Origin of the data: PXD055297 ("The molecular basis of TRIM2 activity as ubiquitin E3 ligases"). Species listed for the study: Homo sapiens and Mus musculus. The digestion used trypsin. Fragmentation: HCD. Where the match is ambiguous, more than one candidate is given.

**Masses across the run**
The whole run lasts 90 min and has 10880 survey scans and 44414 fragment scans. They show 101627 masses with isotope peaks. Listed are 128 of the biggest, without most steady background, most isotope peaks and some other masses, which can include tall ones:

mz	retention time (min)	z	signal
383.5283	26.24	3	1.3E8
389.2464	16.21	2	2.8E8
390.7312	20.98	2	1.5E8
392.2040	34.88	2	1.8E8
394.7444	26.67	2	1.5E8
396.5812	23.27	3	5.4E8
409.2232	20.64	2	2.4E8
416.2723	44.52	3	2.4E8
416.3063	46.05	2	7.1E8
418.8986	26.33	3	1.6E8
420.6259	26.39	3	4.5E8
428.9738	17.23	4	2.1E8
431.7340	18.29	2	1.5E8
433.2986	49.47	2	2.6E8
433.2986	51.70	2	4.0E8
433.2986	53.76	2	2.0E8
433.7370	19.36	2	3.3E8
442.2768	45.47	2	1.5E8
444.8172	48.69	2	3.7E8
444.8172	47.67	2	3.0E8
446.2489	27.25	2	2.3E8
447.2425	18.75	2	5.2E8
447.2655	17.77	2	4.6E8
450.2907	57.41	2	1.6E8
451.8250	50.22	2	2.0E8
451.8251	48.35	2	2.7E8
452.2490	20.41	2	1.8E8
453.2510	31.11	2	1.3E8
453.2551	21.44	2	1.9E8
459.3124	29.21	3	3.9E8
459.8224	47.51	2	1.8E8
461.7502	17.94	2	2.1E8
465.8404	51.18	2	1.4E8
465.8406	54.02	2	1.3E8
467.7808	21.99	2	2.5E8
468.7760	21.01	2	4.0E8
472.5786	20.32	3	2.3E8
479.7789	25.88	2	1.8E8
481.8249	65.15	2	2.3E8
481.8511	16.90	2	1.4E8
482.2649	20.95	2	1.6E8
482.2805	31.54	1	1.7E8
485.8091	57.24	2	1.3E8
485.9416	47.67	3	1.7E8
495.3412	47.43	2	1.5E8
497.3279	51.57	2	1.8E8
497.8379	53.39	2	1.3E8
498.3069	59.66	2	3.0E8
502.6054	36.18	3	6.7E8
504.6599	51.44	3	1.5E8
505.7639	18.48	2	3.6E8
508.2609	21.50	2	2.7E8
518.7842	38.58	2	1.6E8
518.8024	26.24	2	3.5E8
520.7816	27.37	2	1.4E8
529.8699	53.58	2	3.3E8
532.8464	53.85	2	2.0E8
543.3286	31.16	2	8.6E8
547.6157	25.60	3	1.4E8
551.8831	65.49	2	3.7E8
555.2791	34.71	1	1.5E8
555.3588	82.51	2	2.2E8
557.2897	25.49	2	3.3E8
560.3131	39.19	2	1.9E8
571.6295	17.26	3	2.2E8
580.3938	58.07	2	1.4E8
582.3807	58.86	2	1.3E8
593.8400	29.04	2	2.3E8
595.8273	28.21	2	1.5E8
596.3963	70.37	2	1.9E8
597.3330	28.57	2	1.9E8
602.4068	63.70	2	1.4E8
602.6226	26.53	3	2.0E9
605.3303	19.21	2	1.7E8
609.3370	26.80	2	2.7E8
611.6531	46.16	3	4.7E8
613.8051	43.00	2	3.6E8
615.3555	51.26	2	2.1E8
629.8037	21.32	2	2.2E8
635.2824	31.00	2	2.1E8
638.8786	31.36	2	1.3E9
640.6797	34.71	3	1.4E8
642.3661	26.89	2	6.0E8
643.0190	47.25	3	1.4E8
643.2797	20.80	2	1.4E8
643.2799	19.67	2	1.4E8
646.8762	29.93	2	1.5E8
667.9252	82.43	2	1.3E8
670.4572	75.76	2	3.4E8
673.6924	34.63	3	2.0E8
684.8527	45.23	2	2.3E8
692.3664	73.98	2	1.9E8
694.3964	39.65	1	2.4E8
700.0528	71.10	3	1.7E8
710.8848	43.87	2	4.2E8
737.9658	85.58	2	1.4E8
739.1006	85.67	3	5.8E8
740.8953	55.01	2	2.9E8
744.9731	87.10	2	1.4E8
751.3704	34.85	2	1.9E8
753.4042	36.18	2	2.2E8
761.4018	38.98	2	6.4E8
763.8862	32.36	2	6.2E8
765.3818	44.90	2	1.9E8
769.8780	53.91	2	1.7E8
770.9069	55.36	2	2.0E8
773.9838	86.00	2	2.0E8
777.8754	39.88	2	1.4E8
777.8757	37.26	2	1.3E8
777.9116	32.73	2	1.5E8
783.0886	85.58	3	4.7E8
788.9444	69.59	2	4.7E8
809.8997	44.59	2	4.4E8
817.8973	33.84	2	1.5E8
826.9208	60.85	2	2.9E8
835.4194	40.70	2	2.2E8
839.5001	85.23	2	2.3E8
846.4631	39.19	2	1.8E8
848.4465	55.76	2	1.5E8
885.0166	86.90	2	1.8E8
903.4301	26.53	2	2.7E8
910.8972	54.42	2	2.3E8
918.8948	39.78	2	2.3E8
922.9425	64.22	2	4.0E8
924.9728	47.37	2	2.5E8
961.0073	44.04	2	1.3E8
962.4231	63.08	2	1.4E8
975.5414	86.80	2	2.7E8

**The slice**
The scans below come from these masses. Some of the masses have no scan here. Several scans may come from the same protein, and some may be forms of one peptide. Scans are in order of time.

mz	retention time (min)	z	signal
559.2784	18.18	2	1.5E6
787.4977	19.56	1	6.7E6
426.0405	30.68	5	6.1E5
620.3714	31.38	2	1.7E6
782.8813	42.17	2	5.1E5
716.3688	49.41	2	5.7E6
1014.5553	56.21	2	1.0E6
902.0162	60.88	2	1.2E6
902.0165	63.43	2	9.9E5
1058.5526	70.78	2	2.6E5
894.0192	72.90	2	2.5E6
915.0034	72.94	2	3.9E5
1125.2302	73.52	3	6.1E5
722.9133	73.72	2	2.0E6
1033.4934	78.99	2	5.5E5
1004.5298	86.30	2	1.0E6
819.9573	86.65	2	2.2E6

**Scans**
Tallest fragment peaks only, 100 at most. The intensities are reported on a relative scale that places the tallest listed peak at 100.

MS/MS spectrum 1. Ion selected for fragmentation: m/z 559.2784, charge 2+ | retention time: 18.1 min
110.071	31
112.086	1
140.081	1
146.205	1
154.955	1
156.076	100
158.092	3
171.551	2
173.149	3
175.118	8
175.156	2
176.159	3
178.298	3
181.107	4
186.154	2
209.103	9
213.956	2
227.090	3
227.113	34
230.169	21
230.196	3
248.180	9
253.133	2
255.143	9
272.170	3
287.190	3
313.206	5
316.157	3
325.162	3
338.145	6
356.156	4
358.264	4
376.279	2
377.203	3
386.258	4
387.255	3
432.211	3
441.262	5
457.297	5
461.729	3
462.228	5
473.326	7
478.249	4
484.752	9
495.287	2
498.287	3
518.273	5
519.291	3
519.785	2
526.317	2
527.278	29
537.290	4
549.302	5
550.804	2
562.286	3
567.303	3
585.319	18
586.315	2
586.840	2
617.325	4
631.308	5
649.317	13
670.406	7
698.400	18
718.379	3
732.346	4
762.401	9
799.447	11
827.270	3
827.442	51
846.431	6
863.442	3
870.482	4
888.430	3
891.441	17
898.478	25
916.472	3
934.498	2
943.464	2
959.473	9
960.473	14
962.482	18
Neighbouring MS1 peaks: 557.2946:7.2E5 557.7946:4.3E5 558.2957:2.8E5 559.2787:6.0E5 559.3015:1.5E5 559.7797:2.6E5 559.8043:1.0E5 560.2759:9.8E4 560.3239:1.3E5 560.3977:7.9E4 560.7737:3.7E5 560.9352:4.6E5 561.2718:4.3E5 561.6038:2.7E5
Fragment annotation: 156.076 is y1 +H | 227.113 is y2 +A | 356.156 is y3 +E | 377.203 is b1 +[TMT6plex]-M[Oxidation] | 562.286 is b3 +QG | 649.317 is b4 +S | 762.401 is b5 +L | 891.441 is b6 +E | 962.482 is b7 +A | 209.103 is y2-H2O | 338.145 is y3-H2O | 441.262 is b2-CH4SO | 498.287 is b3-CH4SO | 585.319 is b4-CH4SO | 631.308 is b4-H2O | 698.400 is b5-CH4SO | 827.442 is b6-CH4SO | 898.478 is b7-CH4SO | 527.278 is p-CH4SO++ | 110.071 is H immonium | 230.169 is whole tag
Sequences that fit: {"[TMT6plex]-M[Oxidation]QGSLEAH": "99%"}

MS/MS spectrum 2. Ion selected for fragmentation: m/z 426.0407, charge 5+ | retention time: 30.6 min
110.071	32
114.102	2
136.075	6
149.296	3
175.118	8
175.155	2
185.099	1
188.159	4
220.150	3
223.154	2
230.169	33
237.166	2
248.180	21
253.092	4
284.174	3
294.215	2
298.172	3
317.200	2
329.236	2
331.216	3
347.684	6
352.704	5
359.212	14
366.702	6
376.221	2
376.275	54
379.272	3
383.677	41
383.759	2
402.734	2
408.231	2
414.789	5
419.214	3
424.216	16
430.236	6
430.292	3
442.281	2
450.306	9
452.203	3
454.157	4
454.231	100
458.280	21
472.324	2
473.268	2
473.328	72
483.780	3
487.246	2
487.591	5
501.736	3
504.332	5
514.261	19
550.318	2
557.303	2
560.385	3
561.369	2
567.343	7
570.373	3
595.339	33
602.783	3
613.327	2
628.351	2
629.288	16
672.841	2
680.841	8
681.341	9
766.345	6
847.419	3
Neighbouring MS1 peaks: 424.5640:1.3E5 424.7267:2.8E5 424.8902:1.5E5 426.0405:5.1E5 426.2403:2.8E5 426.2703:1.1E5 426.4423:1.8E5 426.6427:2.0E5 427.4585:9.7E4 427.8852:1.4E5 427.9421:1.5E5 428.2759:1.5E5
Fragment annotation: 376.275 is y1 +K[TMT6plex] | 473.328 is y2 +P | 237.166 is y2++ | 359.212 is b1 +[TMT6plex]-E | 458.280 is b2 +V | 595.339 is b3 +H | 298.172 is b3++ | 366.702 is b4++ +H | 847.419 is b5 +D | 424.216 is b5++ | 680.841 is b9++ | 454.231 is b9+++ | 331.216 is a1 | 567.343 is a3 | 253.092 is internal HD | 514.261 is internal DIRE | 110.071 is H immonium | 230.169 is whole tag | 681.341 is b9++ isotope
Sequences that fit: {"[TMT6plex]-EVHHDIREDVPPPK[TMT6plex]": "99%"}

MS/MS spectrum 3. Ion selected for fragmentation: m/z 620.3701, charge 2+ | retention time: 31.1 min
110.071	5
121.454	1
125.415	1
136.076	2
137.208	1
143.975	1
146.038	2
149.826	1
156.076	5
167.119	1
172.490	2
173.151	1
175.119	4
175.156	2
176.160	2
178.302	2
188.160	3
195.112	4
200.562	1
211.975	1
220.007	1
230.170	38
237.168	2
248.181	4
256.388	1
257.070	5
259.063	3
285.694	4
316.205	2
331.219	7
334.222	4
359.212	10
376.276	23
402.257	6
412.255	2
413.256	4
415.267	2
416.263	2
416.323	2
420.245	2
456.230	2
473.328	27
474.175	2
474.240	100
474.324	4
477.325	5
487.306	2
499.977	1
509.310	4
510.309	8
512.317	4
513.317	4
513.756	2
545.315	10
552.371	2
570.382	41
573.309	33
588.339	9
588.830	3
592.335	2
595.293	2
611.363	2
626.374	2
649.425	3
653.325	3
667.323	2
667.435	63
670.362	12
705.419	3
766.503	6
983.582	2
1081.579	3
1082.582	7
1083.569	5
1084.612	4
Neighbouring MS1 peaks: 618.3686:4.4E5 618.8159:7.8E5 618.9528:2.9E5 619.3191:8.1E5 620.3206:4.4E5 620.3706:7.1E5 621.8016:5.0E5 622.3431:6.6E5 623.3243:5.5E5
Against scan 2, the neutral mass is about 886.44 Da lighter. Recurring here: that scan's b1, y1 and y2.
Fragment annotation: 376.276 is y1 +K[TMT6plex] | 473.328 is y2 +P | 570.382 is y3 +P | 667.435 is y4 +P | 334.222 is y4++ | 766.503 is y5 +V | 359.212 is b1 +[TMT6plex]-E | 474.240 is b2 +D | 573.309 is b3 +V | 670.362 is b4 +P | 552.371 is y3-H2O | 649.425 is y4-H2O | 456.230 is b2-H2O | 331.219 is a1 | 545.315 is a3 | 611.363 is p-H2O++ | 167.119 is internal PP-CO | 195.112 is internal PP | 230.170 is whole tag
Sequences that fit: {"[TMT6plex]-EDVPPPK[TMT6plex]": "99%"}

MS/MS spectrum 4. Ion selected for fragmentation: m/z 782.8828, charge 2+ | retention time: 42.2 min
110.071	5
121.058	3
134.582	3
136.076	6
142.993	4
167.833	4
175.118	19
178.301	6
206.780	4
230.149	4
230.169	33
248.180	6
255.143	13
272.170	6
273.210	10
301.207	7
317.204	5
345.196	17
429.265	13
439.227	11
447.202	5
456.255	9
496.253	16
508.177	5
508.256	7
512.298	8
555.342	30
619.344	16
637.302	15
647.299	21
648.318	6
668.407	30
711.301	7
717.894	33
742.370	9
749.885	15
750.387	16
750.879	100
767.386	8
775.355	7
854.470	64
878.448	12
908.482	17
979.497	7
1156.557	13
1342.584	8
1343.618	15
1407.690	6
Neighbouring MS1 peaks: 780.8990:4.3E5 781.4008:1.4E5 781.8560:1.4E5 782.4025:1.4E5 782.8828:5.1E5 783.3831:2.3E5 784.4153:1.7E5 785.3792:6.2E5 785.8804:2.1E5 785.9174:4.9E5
Fragment annotation: 175.118 is y1 +R | 439.227 is y3 +TY | 345.196 is b1 +[TMT6plex]-D | 508.256 is b2 +Y | 637.302 is b3 +E | 750.387 is b4 +L | 878.448 is b5 +Q | 979.497 is b6 +T | 1156.557 is y9-CH4SO | 317.204 is a1 | 750.879 is p-CH4SO++ | 136.076 is Y immonium | 230.169 is whole tag
Sequences that fit: {"[TMT6plex]-DYELQTM[Oxidation]TYR": "90%"}

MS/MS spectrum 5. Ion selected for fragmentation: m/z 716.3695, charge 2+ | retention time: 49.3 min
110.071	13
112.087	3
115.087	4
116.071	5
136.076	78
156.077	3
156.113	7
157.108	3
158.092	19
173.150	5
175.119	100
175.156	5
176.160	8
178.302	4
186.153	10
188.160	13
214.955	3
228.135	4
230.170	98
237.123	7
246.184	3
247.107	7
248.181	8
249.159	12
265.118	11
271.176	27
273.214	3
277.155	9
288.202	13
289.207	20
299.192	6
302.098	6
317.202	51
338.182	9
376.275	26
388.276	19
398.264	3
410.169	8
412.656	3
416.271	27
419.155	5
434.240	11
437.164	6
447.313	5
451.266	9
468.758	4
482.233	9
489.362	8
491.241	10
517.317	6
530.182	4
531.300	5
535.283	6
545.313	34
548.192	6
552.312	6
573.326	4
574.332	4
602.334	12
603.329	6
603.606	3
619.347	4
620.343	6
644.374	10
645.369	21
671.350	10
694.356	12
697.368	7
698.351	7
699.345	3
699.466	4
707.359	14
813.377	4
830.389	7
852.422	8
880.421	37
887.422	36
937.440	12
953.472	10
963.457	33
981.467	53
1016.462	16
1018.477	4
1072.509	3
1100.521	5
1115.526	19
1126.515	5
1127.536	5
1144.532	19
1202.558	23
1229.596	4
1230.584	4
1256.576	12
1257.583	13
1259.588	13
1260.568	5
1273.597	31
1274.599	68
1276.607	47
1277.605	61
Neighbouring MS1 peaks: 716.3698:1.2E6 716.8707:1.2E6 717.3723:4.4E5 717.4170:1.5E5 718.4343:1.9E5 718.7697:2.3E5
Fragment annotation: 175.119 is y1 +R | 288.202 is y2 +L | 451.266 is y3 +Y | 552.312 is y4 +T | 830.389 is y6 +DY | 887.422 is y7 +G | 1016.462 is y8 +E | 1115.526 is y9 +V | 317.202 is b1 +[TMT6plex]-S | 416.271 is b2 +V | 545.313 is b3 +E | 602.334 is b4 +G | 880.421 is b6 +DY | 981.467 is b7 +T | 1144.532 is b8 +Y | 157.108 is y1-H2O | 158.092 is y1-NH3 | 271.176 is y2-NH3 | 434.240 is y3-NH3 | 535.283 is y4-NH3 | 697.368 is y5-H2O | 698.351 is y5-NH3 | 813.377 is y6-NH3 | 398.264 is b2-H2O | 699.345 is b5-H2O | 963.457 is b7-H2O | 1126.515 is b8-H2O | 289.207 is a1 | 388.276 is a2 | 517.317 is a3 | 852.422 is a6 | 953.472 is a7 | 707.359 is p-H2O++ | 237.123 is internal YT-CO | 247.107 is internal YT-H2O | 249.159 is internal YL-CO | 265.118 is internal YT | 277.155 is internal YL | 302.098 is internal EGD | 437.164 is internal GDYT | 112.087 is R-NH3 immonium | 136.076 is Y immonium | 230.170 is whole tag
Sequences that fit: {"[TMT6plex]-SVEGDYTYLR": "99%"}

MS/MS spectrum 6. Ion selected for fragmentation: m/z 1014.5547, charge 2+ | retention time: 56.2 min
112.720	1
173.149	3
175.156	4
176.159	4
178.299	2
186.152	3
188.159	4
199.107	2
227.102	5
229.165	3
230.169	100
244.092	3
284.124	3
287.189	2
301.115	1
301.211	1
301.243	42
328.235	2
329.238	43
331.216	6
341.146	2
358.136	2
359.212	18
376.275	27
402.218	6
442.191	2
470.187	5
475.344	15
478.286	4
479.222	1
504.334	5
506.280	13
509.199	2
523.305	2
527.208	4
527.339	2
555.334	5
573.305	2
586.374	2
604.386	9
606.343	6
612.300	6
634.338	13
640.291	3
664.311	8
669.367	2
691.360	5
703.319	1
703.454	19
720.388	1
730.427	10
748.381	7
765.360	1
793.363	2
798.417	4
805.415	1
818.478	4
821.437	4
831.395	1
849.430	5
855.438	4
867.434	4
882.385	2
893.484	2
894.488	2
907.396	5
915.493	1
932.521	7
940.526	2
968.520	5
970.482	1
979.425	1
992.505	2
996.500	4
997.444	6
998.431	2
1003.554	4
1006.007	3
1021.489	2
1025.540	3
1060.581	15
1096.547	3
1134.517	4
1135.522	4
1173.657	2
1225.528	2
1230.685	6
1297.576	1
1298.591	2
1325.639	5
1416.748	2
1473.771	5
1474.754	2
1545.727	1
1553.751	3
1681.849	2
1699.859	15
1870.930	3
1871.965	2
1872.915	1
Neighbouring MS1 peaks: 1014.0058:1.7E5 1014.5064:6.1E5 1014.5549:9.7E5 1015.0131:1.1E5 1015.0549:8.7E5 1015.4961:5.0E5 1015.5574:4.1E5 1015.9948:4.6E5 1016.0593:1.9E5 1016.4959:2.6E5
Fragment annotation: 376.275 is y1 +K[TMT6plex] | 475.344 is y2 +V | 604.386 is y3 +E | 703.454 is y4 +V | 818.478 is y5 +D | 932.521 is y6 +N | 1003.554 is y7 +A | 1060.581 is y8 +G | 1173.657 is y9 +I | 1230.685 is y10 +G | 1416.748 is y12 +GE | 1473.771 is y13 +G | 1699.859 is y15 +PE | 329.238 is b1 +[TMT6plex]-V | 555.334 is b3 +PE | 669.367 is b5 +GG | 798.417 is b6 +E | 855.438 is b7 +G | 968.520 is b8 +I | 1025.540 is b9 +G | 1325.639 is b12 +AND | 1553.751 is b14 +VE | 586.374 is y3-H2O | 915.493 is y6-NH3 | 1681.849 is y15-H2O | 301.243 is a1 | 527.339 is a3 | 940.526 is a8 | 199.107 is internal PE-CO | 227.102 is internal PE | 244.092 is internal EGG | 284.124 is internal PEG | 301.115 is internal AND | 341.146 is internal PEGG | 358.136 is internal GAND | 470.187 is internal PEGGE | 527.208 is internal PEGGEG | 230.169 is whole tag
Sequences that fit: {"[TMT6plex]-VPEGGEGIGANDVEVK[TMT6plex]": "99%"}
Probable second peptide in the scan: [TMT6plex]-GDFDENLNYPEQK[TMT6plex], charge 2, m/z 1014.01; its peaks: 402.218 is b2 | 504.334 is y2 | 664.311 is b4 | 730.427 is y4 | 893.484 is y5 | 907.396 is b6 | 1134.517 is b8

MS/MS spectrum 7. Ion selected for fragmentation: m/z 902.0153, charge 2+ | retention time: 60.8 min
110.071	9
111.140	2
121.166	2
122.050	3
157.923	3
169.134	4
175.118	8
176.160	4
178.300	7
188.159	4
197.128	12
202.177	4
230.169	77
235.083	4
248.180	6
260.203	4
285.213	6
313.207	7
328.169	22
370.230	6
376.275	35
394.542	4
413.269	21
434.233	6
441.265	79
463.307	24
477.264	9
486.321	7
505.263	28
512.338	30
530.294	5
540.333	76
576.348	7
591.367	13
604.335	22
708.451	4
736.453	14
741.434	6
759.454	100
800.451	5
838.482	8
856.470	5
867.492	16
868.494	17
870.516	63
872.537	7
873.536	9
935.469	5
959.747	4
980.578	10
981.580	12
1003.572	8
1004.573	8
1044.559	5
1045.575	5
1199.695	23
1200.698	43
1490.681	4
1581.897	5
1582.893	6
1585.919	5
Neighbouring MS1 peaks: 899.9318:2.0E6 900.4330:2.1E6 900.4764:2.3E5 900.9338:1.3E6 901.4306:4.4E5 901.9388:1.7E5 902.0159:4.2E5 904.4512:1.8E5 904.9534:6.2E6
Fragment annotation: 376.275 is y1 +K[TMT6plex] | 463.307 is y2 +S | 591.367 is y3 +Q | 759.454 is y5 +PA | 872.537 is y6 +I | 1003.572 is y7 +M | 1199.695 is y9 +PV | 434.233 is b2 +[TMT6plex]-M[Oxidation]G | 505.263 is b3 +A | 604.335 is b4 +V | 800.451 is b6 +PV | 741.434 is y5-H2O | 370.230 is b2-CH4SO | 441.265 is b3-CH4SO | 540.333 is b4-CH4SO | 736.453 is b6-CH4SO | 867.492 is b7-CH4SO | 980.578 is b8-CH4SO | 477.264 is a3 | 328.169 is internal PVM | 230.169 is whole tag | 868.494 is b7-CH4SO isotope | 1004.573 is y7 isotope
Sequences that fit: {"[TMT6plex]-M[Oxidation]GAVPVMIPAQSK[TMT6plex]": "99%"}

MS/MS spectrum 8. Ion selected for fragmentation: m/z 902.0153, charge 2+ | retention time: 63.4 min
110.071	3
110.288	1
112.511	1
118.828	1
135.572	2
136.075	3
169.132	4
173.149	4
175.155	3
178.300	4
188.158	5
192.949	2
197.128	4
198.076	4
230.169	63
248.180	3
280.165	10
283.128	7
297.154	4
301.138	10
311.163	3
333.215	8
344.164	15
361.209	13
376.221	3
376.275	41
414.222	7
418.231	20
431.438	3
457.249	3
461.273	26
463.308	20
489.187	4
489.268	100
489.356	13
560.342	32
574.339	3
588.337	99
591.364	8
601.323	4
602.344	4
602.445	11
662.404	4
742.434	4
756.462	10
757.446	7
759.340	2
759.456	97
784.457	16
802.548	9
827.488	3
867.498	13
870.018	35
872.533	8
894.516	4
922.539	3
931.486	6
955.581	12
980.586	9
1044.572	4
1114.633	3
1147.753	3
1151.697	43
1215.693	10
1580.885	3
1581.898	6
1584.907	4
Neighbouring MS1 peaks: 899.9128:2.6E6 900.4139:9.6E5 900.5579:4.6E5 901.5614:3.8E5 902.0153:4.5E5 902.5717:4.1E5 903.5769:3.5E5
Same precursor as scan 7, but 3 min later. A modification may sit on another residue here, which would move the fragments between the two sites. Recurring here: that scan's y1, y2, y3, y5 and y6.
Fragment annotation: 376.275 is y1 +K[TMT6plex] | 463.308 is y2 +S | 591.364 is y3 +Q | 662.404 is y4 +A | 759.456 is y5 +P | 872.533 is y6 +I | 1215.693 is y9 +PVM[Oxidation] | 361.209 is b1 +[TMT6plex]-M | 418.231 is b2 +G | 489.268 is b3 +A | 588.337 is b4 +V | 784.457 is b6 +PV | 931.486 is b7 +M[Oxidation] | 1044.572 is b8 +I | 574.339 is y3-NH3 | 742.434 is y5-NH3 | 955.581 is y7-CH4SO | 1151.697 is y9-CH4SO | 867.498 is b7-CH4SO | 333.215 is a1 | 461.273 is a3 | 560.342 is a4 | 756.462 is a6 | 870.018 is p-CH4SO++ | 169.132 is internal VP-CO | 197.128 is internal VP | 297.154 is internal PAQ | 344.164 is internal PVM[Oxidation] | 457.249 is internal PVM[Oxidation]I | 230.169 is whole tag
Sequences that fit: {"[TMT6plex]-MGAVPVM[Oxidation]IPAQSK[TMT6plex]": "99%"}

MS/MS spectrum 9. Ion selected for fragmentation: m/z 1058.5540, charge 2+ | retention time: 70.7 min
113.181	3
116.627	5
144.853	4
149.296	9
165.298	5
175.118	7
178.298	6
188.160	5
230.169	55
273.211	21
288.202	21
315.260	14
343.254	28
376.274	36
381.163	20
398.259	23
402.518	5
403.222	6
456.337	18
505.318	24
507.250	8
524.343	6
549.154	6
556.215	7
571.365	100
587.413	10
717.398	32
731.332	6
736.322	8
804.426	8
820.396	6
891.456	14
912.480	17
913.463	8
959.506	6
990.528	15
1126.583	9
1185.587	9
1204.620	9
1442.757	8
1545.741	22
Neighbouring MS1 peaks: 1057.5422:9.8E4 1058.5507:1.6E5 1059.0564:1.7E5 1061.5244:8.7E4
Fragment annotation: 376.274 is y1 +K[TMT6plex] | 505.318 is y2 +E | 717.398 is y4 +PD | 804.426 is y5 +S | 891.456 is y6 +S | 990.528 is y7 +V | 1204.620 is y9 +VD | 1545.741 is y12 +PED | 343.254 is b1 +[TMT6plex]-L | 456.337 is b2 +L | 571.365 is b3 +D | 912.480 is b6 +PED | 1126.583 is b8 +VD | 315.260 is a1 | 230.169 is whole tag
Sequences that fit: {"[TMT6plex]-LLDPEDVDVSSPDEK[TMT6plex]": "99%"}

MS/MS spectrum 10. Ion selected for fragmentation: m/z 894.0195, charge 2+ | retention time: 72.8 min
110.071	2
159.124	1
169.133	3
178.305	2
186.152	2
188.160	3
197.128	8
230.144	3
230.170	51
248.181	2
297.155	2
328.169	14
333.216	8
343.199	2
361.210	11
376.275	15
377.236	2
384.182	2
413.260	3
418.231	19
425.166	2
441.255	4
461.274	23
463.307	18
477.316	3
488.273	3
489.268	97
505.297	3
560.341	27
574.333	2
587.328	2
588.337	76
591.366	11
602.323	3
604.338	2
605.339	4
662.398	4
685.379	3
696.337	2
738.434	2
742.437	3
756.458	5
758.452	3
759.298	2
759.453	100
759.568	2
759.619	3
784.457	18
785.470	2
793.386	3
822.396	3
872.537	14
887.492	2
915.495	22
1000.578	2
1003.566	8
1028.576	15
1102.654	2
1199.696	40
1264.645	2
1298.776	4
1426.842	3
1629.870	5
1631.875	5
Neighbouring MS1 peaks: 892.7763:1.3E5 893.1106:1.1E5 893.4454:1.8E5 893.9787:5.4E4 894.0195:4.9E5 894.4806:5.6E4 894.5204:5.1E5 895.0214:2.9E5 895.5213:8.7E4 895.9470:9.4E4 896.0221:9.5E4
Relative to scan 7, this peptide measures about 15.99 Da lighter. Recurring here: scan 7's y1, y2, y3, y5, y6, y7 and y9. Shifted by that mass: that scan's b2 to 418.231, b3 to 489.268, b4 to 588.337, b6 to 784.457.
Fragment annotation: 376.275 is y1 +K[TMT6plex] | 463.307 is y2 +S | 591.366 is y3 +Q | 662.398 is y4 +A | 759.453 is y5 +P | 872.537 is y6 +I | 1003.566 is y7 +M | 1102.654 is y8 +V | 1199.696 is y9 +P | 1298.776 is y10 +V | 1426.842 is y12 +GA | 361.210 is b1 +[TMT6plex]-M | 418.231 is b2 +G | 489.268 is b3 +A | 588.337 is b4 +V | 685.379 is b5 +P | 784.457 is b6 +V | 915.495 is b7 +M | 1028.576 is b8 +I | 574.333 is y3-NH3 | 742.437 is y5-NH3 | 333.216 is a1 | 461.274 is a3 | 560.341 is a4 | 756.458 is a6 | 169.133 is internal VP-CO | 197.128 is internal VP | 297.155 is internal PAQ | 328.169 is internal PVM | 441.255 is internal PVMI | 230.170 is whole tag
Sequences that fit: {"[TMT6plex]-MGAVPVMIPAQSK[TMT6plex]": "99%"}

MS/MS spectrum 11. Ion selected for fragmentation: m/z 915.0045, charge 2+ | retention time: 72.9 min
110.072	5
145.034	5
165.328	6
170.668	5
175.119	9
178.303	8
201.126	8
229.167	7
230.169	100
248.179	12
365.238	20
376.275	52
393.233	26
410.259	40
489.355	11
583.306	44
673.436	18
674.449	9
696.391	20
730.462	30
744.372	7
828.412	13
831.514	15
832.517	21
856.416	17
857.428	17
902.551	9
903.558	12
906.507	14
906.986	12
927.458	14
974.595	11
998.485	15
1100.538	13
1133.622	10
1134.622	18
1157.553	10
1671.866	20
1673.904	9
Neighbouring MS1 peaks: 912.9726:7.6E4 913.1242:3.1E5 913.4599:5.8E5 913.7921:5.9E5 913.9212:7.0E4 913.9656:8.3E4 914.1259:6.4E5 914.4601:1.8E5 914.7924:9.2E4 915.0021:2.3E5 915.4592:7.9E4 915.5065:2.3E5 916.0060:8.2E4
Fragment annotation: 376.275 is y1 +K[TMT6plex] | 489.355 is y2 +I | 673.436 is y4 +PS | 730.462 is y5 +G | 831.514 is y6 +T | 902.551 is y7 +A | 1133.622 is y9 +C[Carbamidomethyl]A | 393.233 is b1 +[TMT6plex]-Y | 583.306 is b2 +W[Trp->Kynurenin] | 696.391 is b3 +L | 856.416 is b4 +C[Carbamidomethyl] | 927.458 is b5 +A | 998.485 is b6 +A | 365.238 is a1 | 230.169 is whole tag
Sequences that fit: {"[TMT6plex]-YW[Trp->Kynurenin]LC[Carbamidomethyl]AATGPSIK[TMT6plex]": "90%"}

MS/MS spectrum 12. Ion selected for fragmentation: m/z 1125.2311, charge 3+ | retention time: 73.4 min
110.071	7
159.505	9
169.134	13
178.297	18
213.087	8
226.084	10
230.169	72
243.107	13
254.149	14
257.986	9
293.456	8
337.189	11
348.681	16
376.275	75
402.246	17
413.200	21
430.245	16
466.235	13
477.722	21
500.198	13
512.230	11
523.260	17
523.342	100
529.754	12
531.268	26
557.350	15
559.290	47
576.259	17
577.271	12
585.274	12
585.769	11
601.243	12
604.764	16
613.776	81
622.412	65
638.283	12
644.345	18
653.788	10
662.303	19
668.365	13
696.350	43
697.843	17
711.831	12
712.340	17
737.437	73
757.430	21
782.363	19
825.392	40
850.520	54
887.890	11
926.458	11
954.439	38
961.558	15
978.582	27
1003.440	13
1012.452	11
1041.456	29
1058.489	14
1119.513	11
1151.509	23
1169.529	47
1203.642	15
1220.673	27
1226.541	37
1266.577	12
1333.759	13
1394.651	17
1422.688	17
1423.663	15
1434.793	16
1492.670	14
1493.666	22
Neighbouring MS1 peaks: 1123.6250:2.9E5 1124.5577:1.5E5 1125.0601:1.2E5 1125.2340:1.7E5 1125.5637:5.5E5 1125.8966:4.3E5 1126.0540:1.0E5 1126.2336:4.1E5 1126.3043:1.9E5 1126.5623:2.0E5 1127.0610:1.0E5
Fragment annotation: 376.275 is y1 +K[TMT6plex] | 523.342 is y2 +F | 622.412 is y3 +V | 737.437 is y4 +D | 850.520 is y5 +L | 978.582 is y6 +Q | 1220.673 is y8 +NQ | 1333.759 is y9 +I | 1434.793 is y10 +T | 430.245 is b2 +[TMT6plex]-AE | 559.290 is b3 +E | 696.350 is b4 +H | 348.681 is b4++ | 825.392 is b5 +E | 413.200 is b5++ | 954.439 is b6 +E | 477.722 is b6++ | 1041.456 is b7 +S | 1169.529 is b8 +Q | 585.274 is b8++ | 1226.541 is b9 +G | 613.776 is b9++ | 662.303 is b10++ +P | 1422.688 is b11 +V | 711.831 is b11++ | 961.558 is y6-NH3 | 1203.642 is y8-NH3 | 512.230 is b7-H2O++ | 1151.509 is b8-H2O | 576.259 is b8-H2O++ | 604.764 is b9-H2O++ | 653.788 is b10-NH3++ | 782.363 is b13-NH3++ | 1012.452 is b17-NH3++ | 243.107 is internal NQ | 254.149 is internal GPV | 110.071 is H immonium | 230.169 is whole tag
Sequences that fit: {"[TMT6plex]-AEEHEESQGPVGTETETINQQLDVFK[TMT6plex]": "99%"}

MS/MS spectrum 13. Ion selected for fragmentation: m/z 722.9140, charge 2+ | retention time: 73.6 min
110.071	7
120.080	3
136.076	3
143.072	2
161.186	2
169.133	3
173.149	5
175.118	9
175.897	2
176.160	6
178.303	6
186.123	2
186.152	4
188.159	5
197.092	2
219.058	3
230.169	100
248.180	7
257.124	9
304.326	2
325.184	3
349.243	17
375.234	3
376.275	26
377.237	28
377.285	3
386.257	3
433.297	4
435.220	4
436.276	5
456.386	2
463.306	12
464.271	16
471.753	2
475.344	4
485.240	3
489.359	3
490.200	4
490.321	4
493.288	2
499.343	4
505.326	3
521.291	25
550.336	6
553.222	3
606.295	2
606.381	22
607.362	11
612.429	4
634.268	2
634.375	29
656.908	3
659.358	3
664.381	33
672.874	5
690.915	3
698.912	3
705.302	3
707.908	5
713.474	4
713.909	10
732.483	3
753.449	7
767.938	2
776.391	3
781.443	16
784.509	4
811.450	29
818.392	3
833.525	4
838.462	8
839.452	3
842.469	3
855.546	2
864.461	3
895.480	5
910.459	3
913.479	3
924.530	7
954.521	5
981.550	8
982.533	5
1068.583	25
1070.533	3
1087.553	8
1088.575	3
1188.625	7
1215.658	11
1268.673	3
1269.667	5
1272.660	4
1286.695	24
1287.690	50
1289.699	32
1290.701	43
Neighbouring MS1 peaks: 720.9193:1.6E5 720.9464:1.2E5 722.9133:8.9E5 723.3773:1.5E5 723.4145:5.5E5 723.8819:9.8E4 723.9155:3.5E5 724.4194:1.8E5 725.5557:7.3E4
Fragment annotation: 376.275 is y1 +K[TMT6plex] | 463.306 is y2 +S | 550.336 is y3 +S | 607.362 is y4 +G | 664.381 is y5 +G | 811.450 is y6 +F | 924.530 is y7 +L | 981.550 is y8 +G | 1068.583 is y9 +S | 377.237 is b1 +[TMT6plex]-F | 464.271 is b2 +S | 521.291 is b3 +G | 634.375 is b4 +L | 781.443 is b5 +F | 838.462 is b6 +G | 895.480 is b7 +G | 349.243 is a1 | 436.276 is a2 | 606.381 is a4 | 753.449 is a5 | 713.909 is p-H2O++ | 120.080 is F immonium | 230.169 is whole tag
Sequences that fit: {"[TMT6plex]-FSGLFGGSSK[TMT6plex]": "99%"}

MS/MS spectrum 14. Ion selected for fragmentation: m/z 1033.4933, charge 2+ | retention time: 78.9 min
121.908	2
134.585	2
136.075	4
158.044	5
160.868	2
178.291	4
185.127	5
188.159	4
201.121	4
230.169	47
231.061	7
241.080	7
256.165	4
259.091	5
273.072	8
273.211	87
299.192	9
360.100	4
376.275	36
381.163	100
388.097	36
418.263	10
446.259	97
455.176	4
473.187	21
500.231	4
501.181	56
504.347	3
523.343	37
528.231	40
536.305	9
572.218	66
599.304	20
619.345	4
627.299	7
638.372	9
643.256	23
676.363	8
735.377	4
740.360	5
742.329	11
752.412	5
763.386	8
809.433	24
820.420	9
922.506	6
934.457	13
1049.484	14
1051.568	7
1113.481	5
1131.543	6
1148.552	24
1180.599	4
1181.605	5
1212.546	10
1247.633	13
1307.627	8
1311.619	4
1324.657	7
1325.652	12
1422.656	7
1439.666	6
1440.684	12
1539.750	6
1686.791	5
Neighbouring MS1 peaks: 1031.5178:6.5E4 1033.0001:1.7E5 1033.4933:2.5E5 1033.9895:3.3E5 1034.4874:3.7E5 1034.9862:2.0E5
Fragment annotation: 376.275 is y1 +K[TMT6plex] | 523.343 is y2 +F | 638.372 is y3 +D | 752.412 is y4 +N | 809.433 is y5 +G | 1051.568 is y7 +EI | 1180.599 is y8 +E | 1324.657 is y10 +GS | 381.163 is b1 +[TMT6plex]-C[Trioxidation] | 528.231 is b2 +F | 627.299 is b3 +V | 742.329 is b4 +D | 1307.627 is y10-NH3 | 1422.656 is y11-NH3 | 500.231 is a2 | 599.304 is a3 | 230.169 is whole tag | 1181.605 is y8 isotope
Sequences that fit: {"[TMT6plex]-C[Trioxidation]FVDGSEEIGNDFK[TMT6plex]": "90%"}

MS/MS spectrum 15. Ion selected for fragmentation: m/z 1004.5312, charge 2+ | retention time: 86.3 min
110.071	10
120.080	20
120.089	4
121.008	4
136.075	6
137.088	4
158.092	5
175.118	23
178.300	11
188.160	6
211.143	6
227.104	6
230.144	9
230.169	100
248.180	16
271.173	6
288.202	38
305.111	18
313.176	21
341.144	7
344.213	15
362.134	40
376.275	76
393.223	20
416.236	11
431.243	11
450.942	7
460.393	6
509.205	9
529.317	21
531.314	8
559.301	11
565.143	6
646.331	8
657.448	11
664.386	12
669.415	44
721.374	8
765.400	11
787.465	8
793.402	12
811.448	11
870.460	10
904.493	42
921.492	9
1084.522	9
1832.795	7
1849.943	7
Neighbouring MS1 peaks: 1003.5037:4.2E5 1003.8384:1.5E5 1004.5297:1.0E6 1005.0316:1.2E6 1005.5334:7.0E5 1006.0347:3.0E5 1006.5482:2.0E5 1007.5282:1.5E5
Against scan 13, the neutral mass is about 563.23 Da heavier. Recurring here: that scan's y1, y5 and y6. Shifted by that mass: scan 13's b3 to 1084.522 (b8 here).
Fragment annotation: 376.275 is y1 +K[TMT6plex] | 664.386 is y5 | 811.448 is y6 +F | 344.213 is b1 +[TMT6plex]-N | 431.243 is b2 +S | 559.301 is b3 +Q | 646.331 is b4 +S | 793.402 is b5 +F | 1084.522 is b8 +FSG | 120.080 is F immonium | 230.169 is whole tag
Sequences that fit: {"[TMT6plex]-NSQSFFSGLFGGSSK[TMT6plex]": "99%"}

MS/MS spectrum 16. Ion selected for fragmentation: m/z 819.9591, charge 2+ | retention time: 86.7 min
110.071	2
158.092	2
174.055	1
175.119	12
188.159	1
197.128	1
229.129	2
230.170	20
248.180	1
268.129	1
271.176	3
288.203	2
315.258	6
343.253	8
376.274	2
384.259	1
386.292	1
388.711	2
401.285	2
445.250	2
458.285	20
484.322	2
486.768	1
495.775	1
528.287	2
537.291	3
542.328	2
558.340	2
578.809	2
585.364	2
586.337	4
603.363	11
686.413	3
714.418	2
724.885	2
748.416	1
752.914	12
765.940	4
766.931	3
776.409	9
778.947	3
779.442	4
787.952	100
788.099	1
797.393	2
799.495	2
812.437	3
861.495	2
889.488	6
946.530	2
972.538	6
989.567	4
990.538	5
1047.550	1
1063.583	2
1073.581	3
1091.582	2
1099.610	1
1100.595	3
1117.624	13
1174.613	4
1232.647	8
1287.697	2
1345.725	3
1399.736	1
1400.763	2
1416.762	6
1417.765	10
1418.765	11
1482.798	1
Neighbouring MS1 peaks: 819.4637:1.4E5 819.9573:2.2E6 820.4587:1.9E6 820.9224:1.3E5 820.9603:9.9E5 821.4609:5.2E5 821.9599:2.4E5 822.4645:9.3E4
Fragment annotation: 175.119 is y1 +R | 288.203 is y2 +L | 401.285 is y3 +L | 343.253 is b1 +[TMT6plex]-L | 458.285 is b2 +D | 586.337 is b3 +Q | 776.409 is b4 +W[Trp->Kynurenin] | 889.488 is b5 +L | 990.538 is b6 +T | 1091.582 is b7 +T | 158.092 is y1-NH3 | 271.176 is y2-NH3 | 384.259 is y3-NH3 | 484.322 is y4-CH4SO | 686.413 is y6-CH4SO | 799.495 is y7-CH4SO | 989.567 is y8-CH4SO | 1117.624 is y9-CH4SO | 972.538 is b6-H2O | 1073.581 is b7-H2O | 315.258 is a1 | 558.340 is a3 | 748.416 is a4 | 861.495 is a5 | 787.952 is p-CH4SO++ | 230.170 is whole tag
Sequences that fit: {"[TMT6plex]-LDQW[Trp->Kynurenin]LTTM[Oxidation]LLR": "90%"}

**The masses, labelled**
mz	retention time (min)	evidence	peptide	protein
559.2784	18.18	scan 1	[TMT6plex]-M[Oxidation]QGSLEAH	Supt16h
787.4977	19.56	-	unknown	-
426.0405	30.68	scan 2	[TMT6plex]-EVHHDIREDVPPPK[TMT6plex]	Cxadr
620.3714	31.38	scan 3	[TMT6plex]-EDVPPPK[TMT6plex]	Cxadr
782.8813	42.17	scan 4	[TMT6plex]-DYELQTM[Oxidation]TYR	Dst
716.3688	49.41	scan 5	[TMT6plex]-SVEGDYTYLR	Supt16h
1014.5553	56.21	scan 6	[TMT6plex]-VPEGGEGIGANDVEVK[TMT6plex]	Dst
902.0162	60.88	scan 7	[TMT6plex]-M[Oxidation]GAVPVMIPAQSK[TMT6plex]	Cxadr
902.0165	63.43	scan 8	[TMT6plex]-MGAVPVM[Oxidation]IPAQSK[TMT6plex]	Cxadr
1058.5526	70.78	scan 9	[TMT6plex]-LLDPEDVDVSSPDEK[TMT6plex]	Dst
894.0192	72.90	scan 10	[TMT6plex]-MGAVPVMIPAQSK[TMT6plex]	Cxadr
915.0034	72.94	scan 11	[TMT6plex]-YW[Trp->Kynurenin]LC[Carbamidomethyl]AATGPSIK[TMT6plex]	Rack1
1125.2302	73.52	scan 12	[TMT6plex]-AEEHEESQGPVGTETETINQQLDVFK[TMT6plex]	Dst
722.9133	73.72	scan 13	[TMT6plex]-FSGLFGGSSK[TMT6plex]	Napa
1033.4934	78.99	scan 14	[TMT6plex]-C[Trioxidation]FVDGSEEIGNDFK[TMT6plex]	Cxadr
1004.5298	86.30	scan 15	[TMT6plex]-NSQSFFSGLFGGSSK[TMT6plex]	Napa
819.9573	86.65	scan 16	[TMT6plex]-LDQW[Trp->Kynurenin]LTTM[Oxidation]LLR	Napa (or a close relative)

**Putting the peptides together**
- Scans 1 and 5: 2 peptides of FACT complex subunit SPT16 (Supt16h, Q920B9). These scans cover residues 560-569 and 676-683 of its 1047 residues.
- Scans 2, 3, 7, 8, 10 and 14: 4 peptides of Coxsackievirus and adenovirus receptor homolog (Cxadr, P97792). These scans cover residues 146-159, 272-285 and 348-360 of its 365 residues.
- Scans 4, 6, 9 and 12: 4 peptides of Dystonin (Dst, Q91ZU6). These scans cover residues 227-241, 257-272, 1363-1372 and 5231-5256 of its 7393 residues.
- Scans 13, 15 and 16: 3 peptides of Alpha-soluble NSF attachment protein (Napa, Q9DB05). These scans cover residues 23-37 and 272-282 of its 295 residues. 1 of the peptides could also come from a close relative.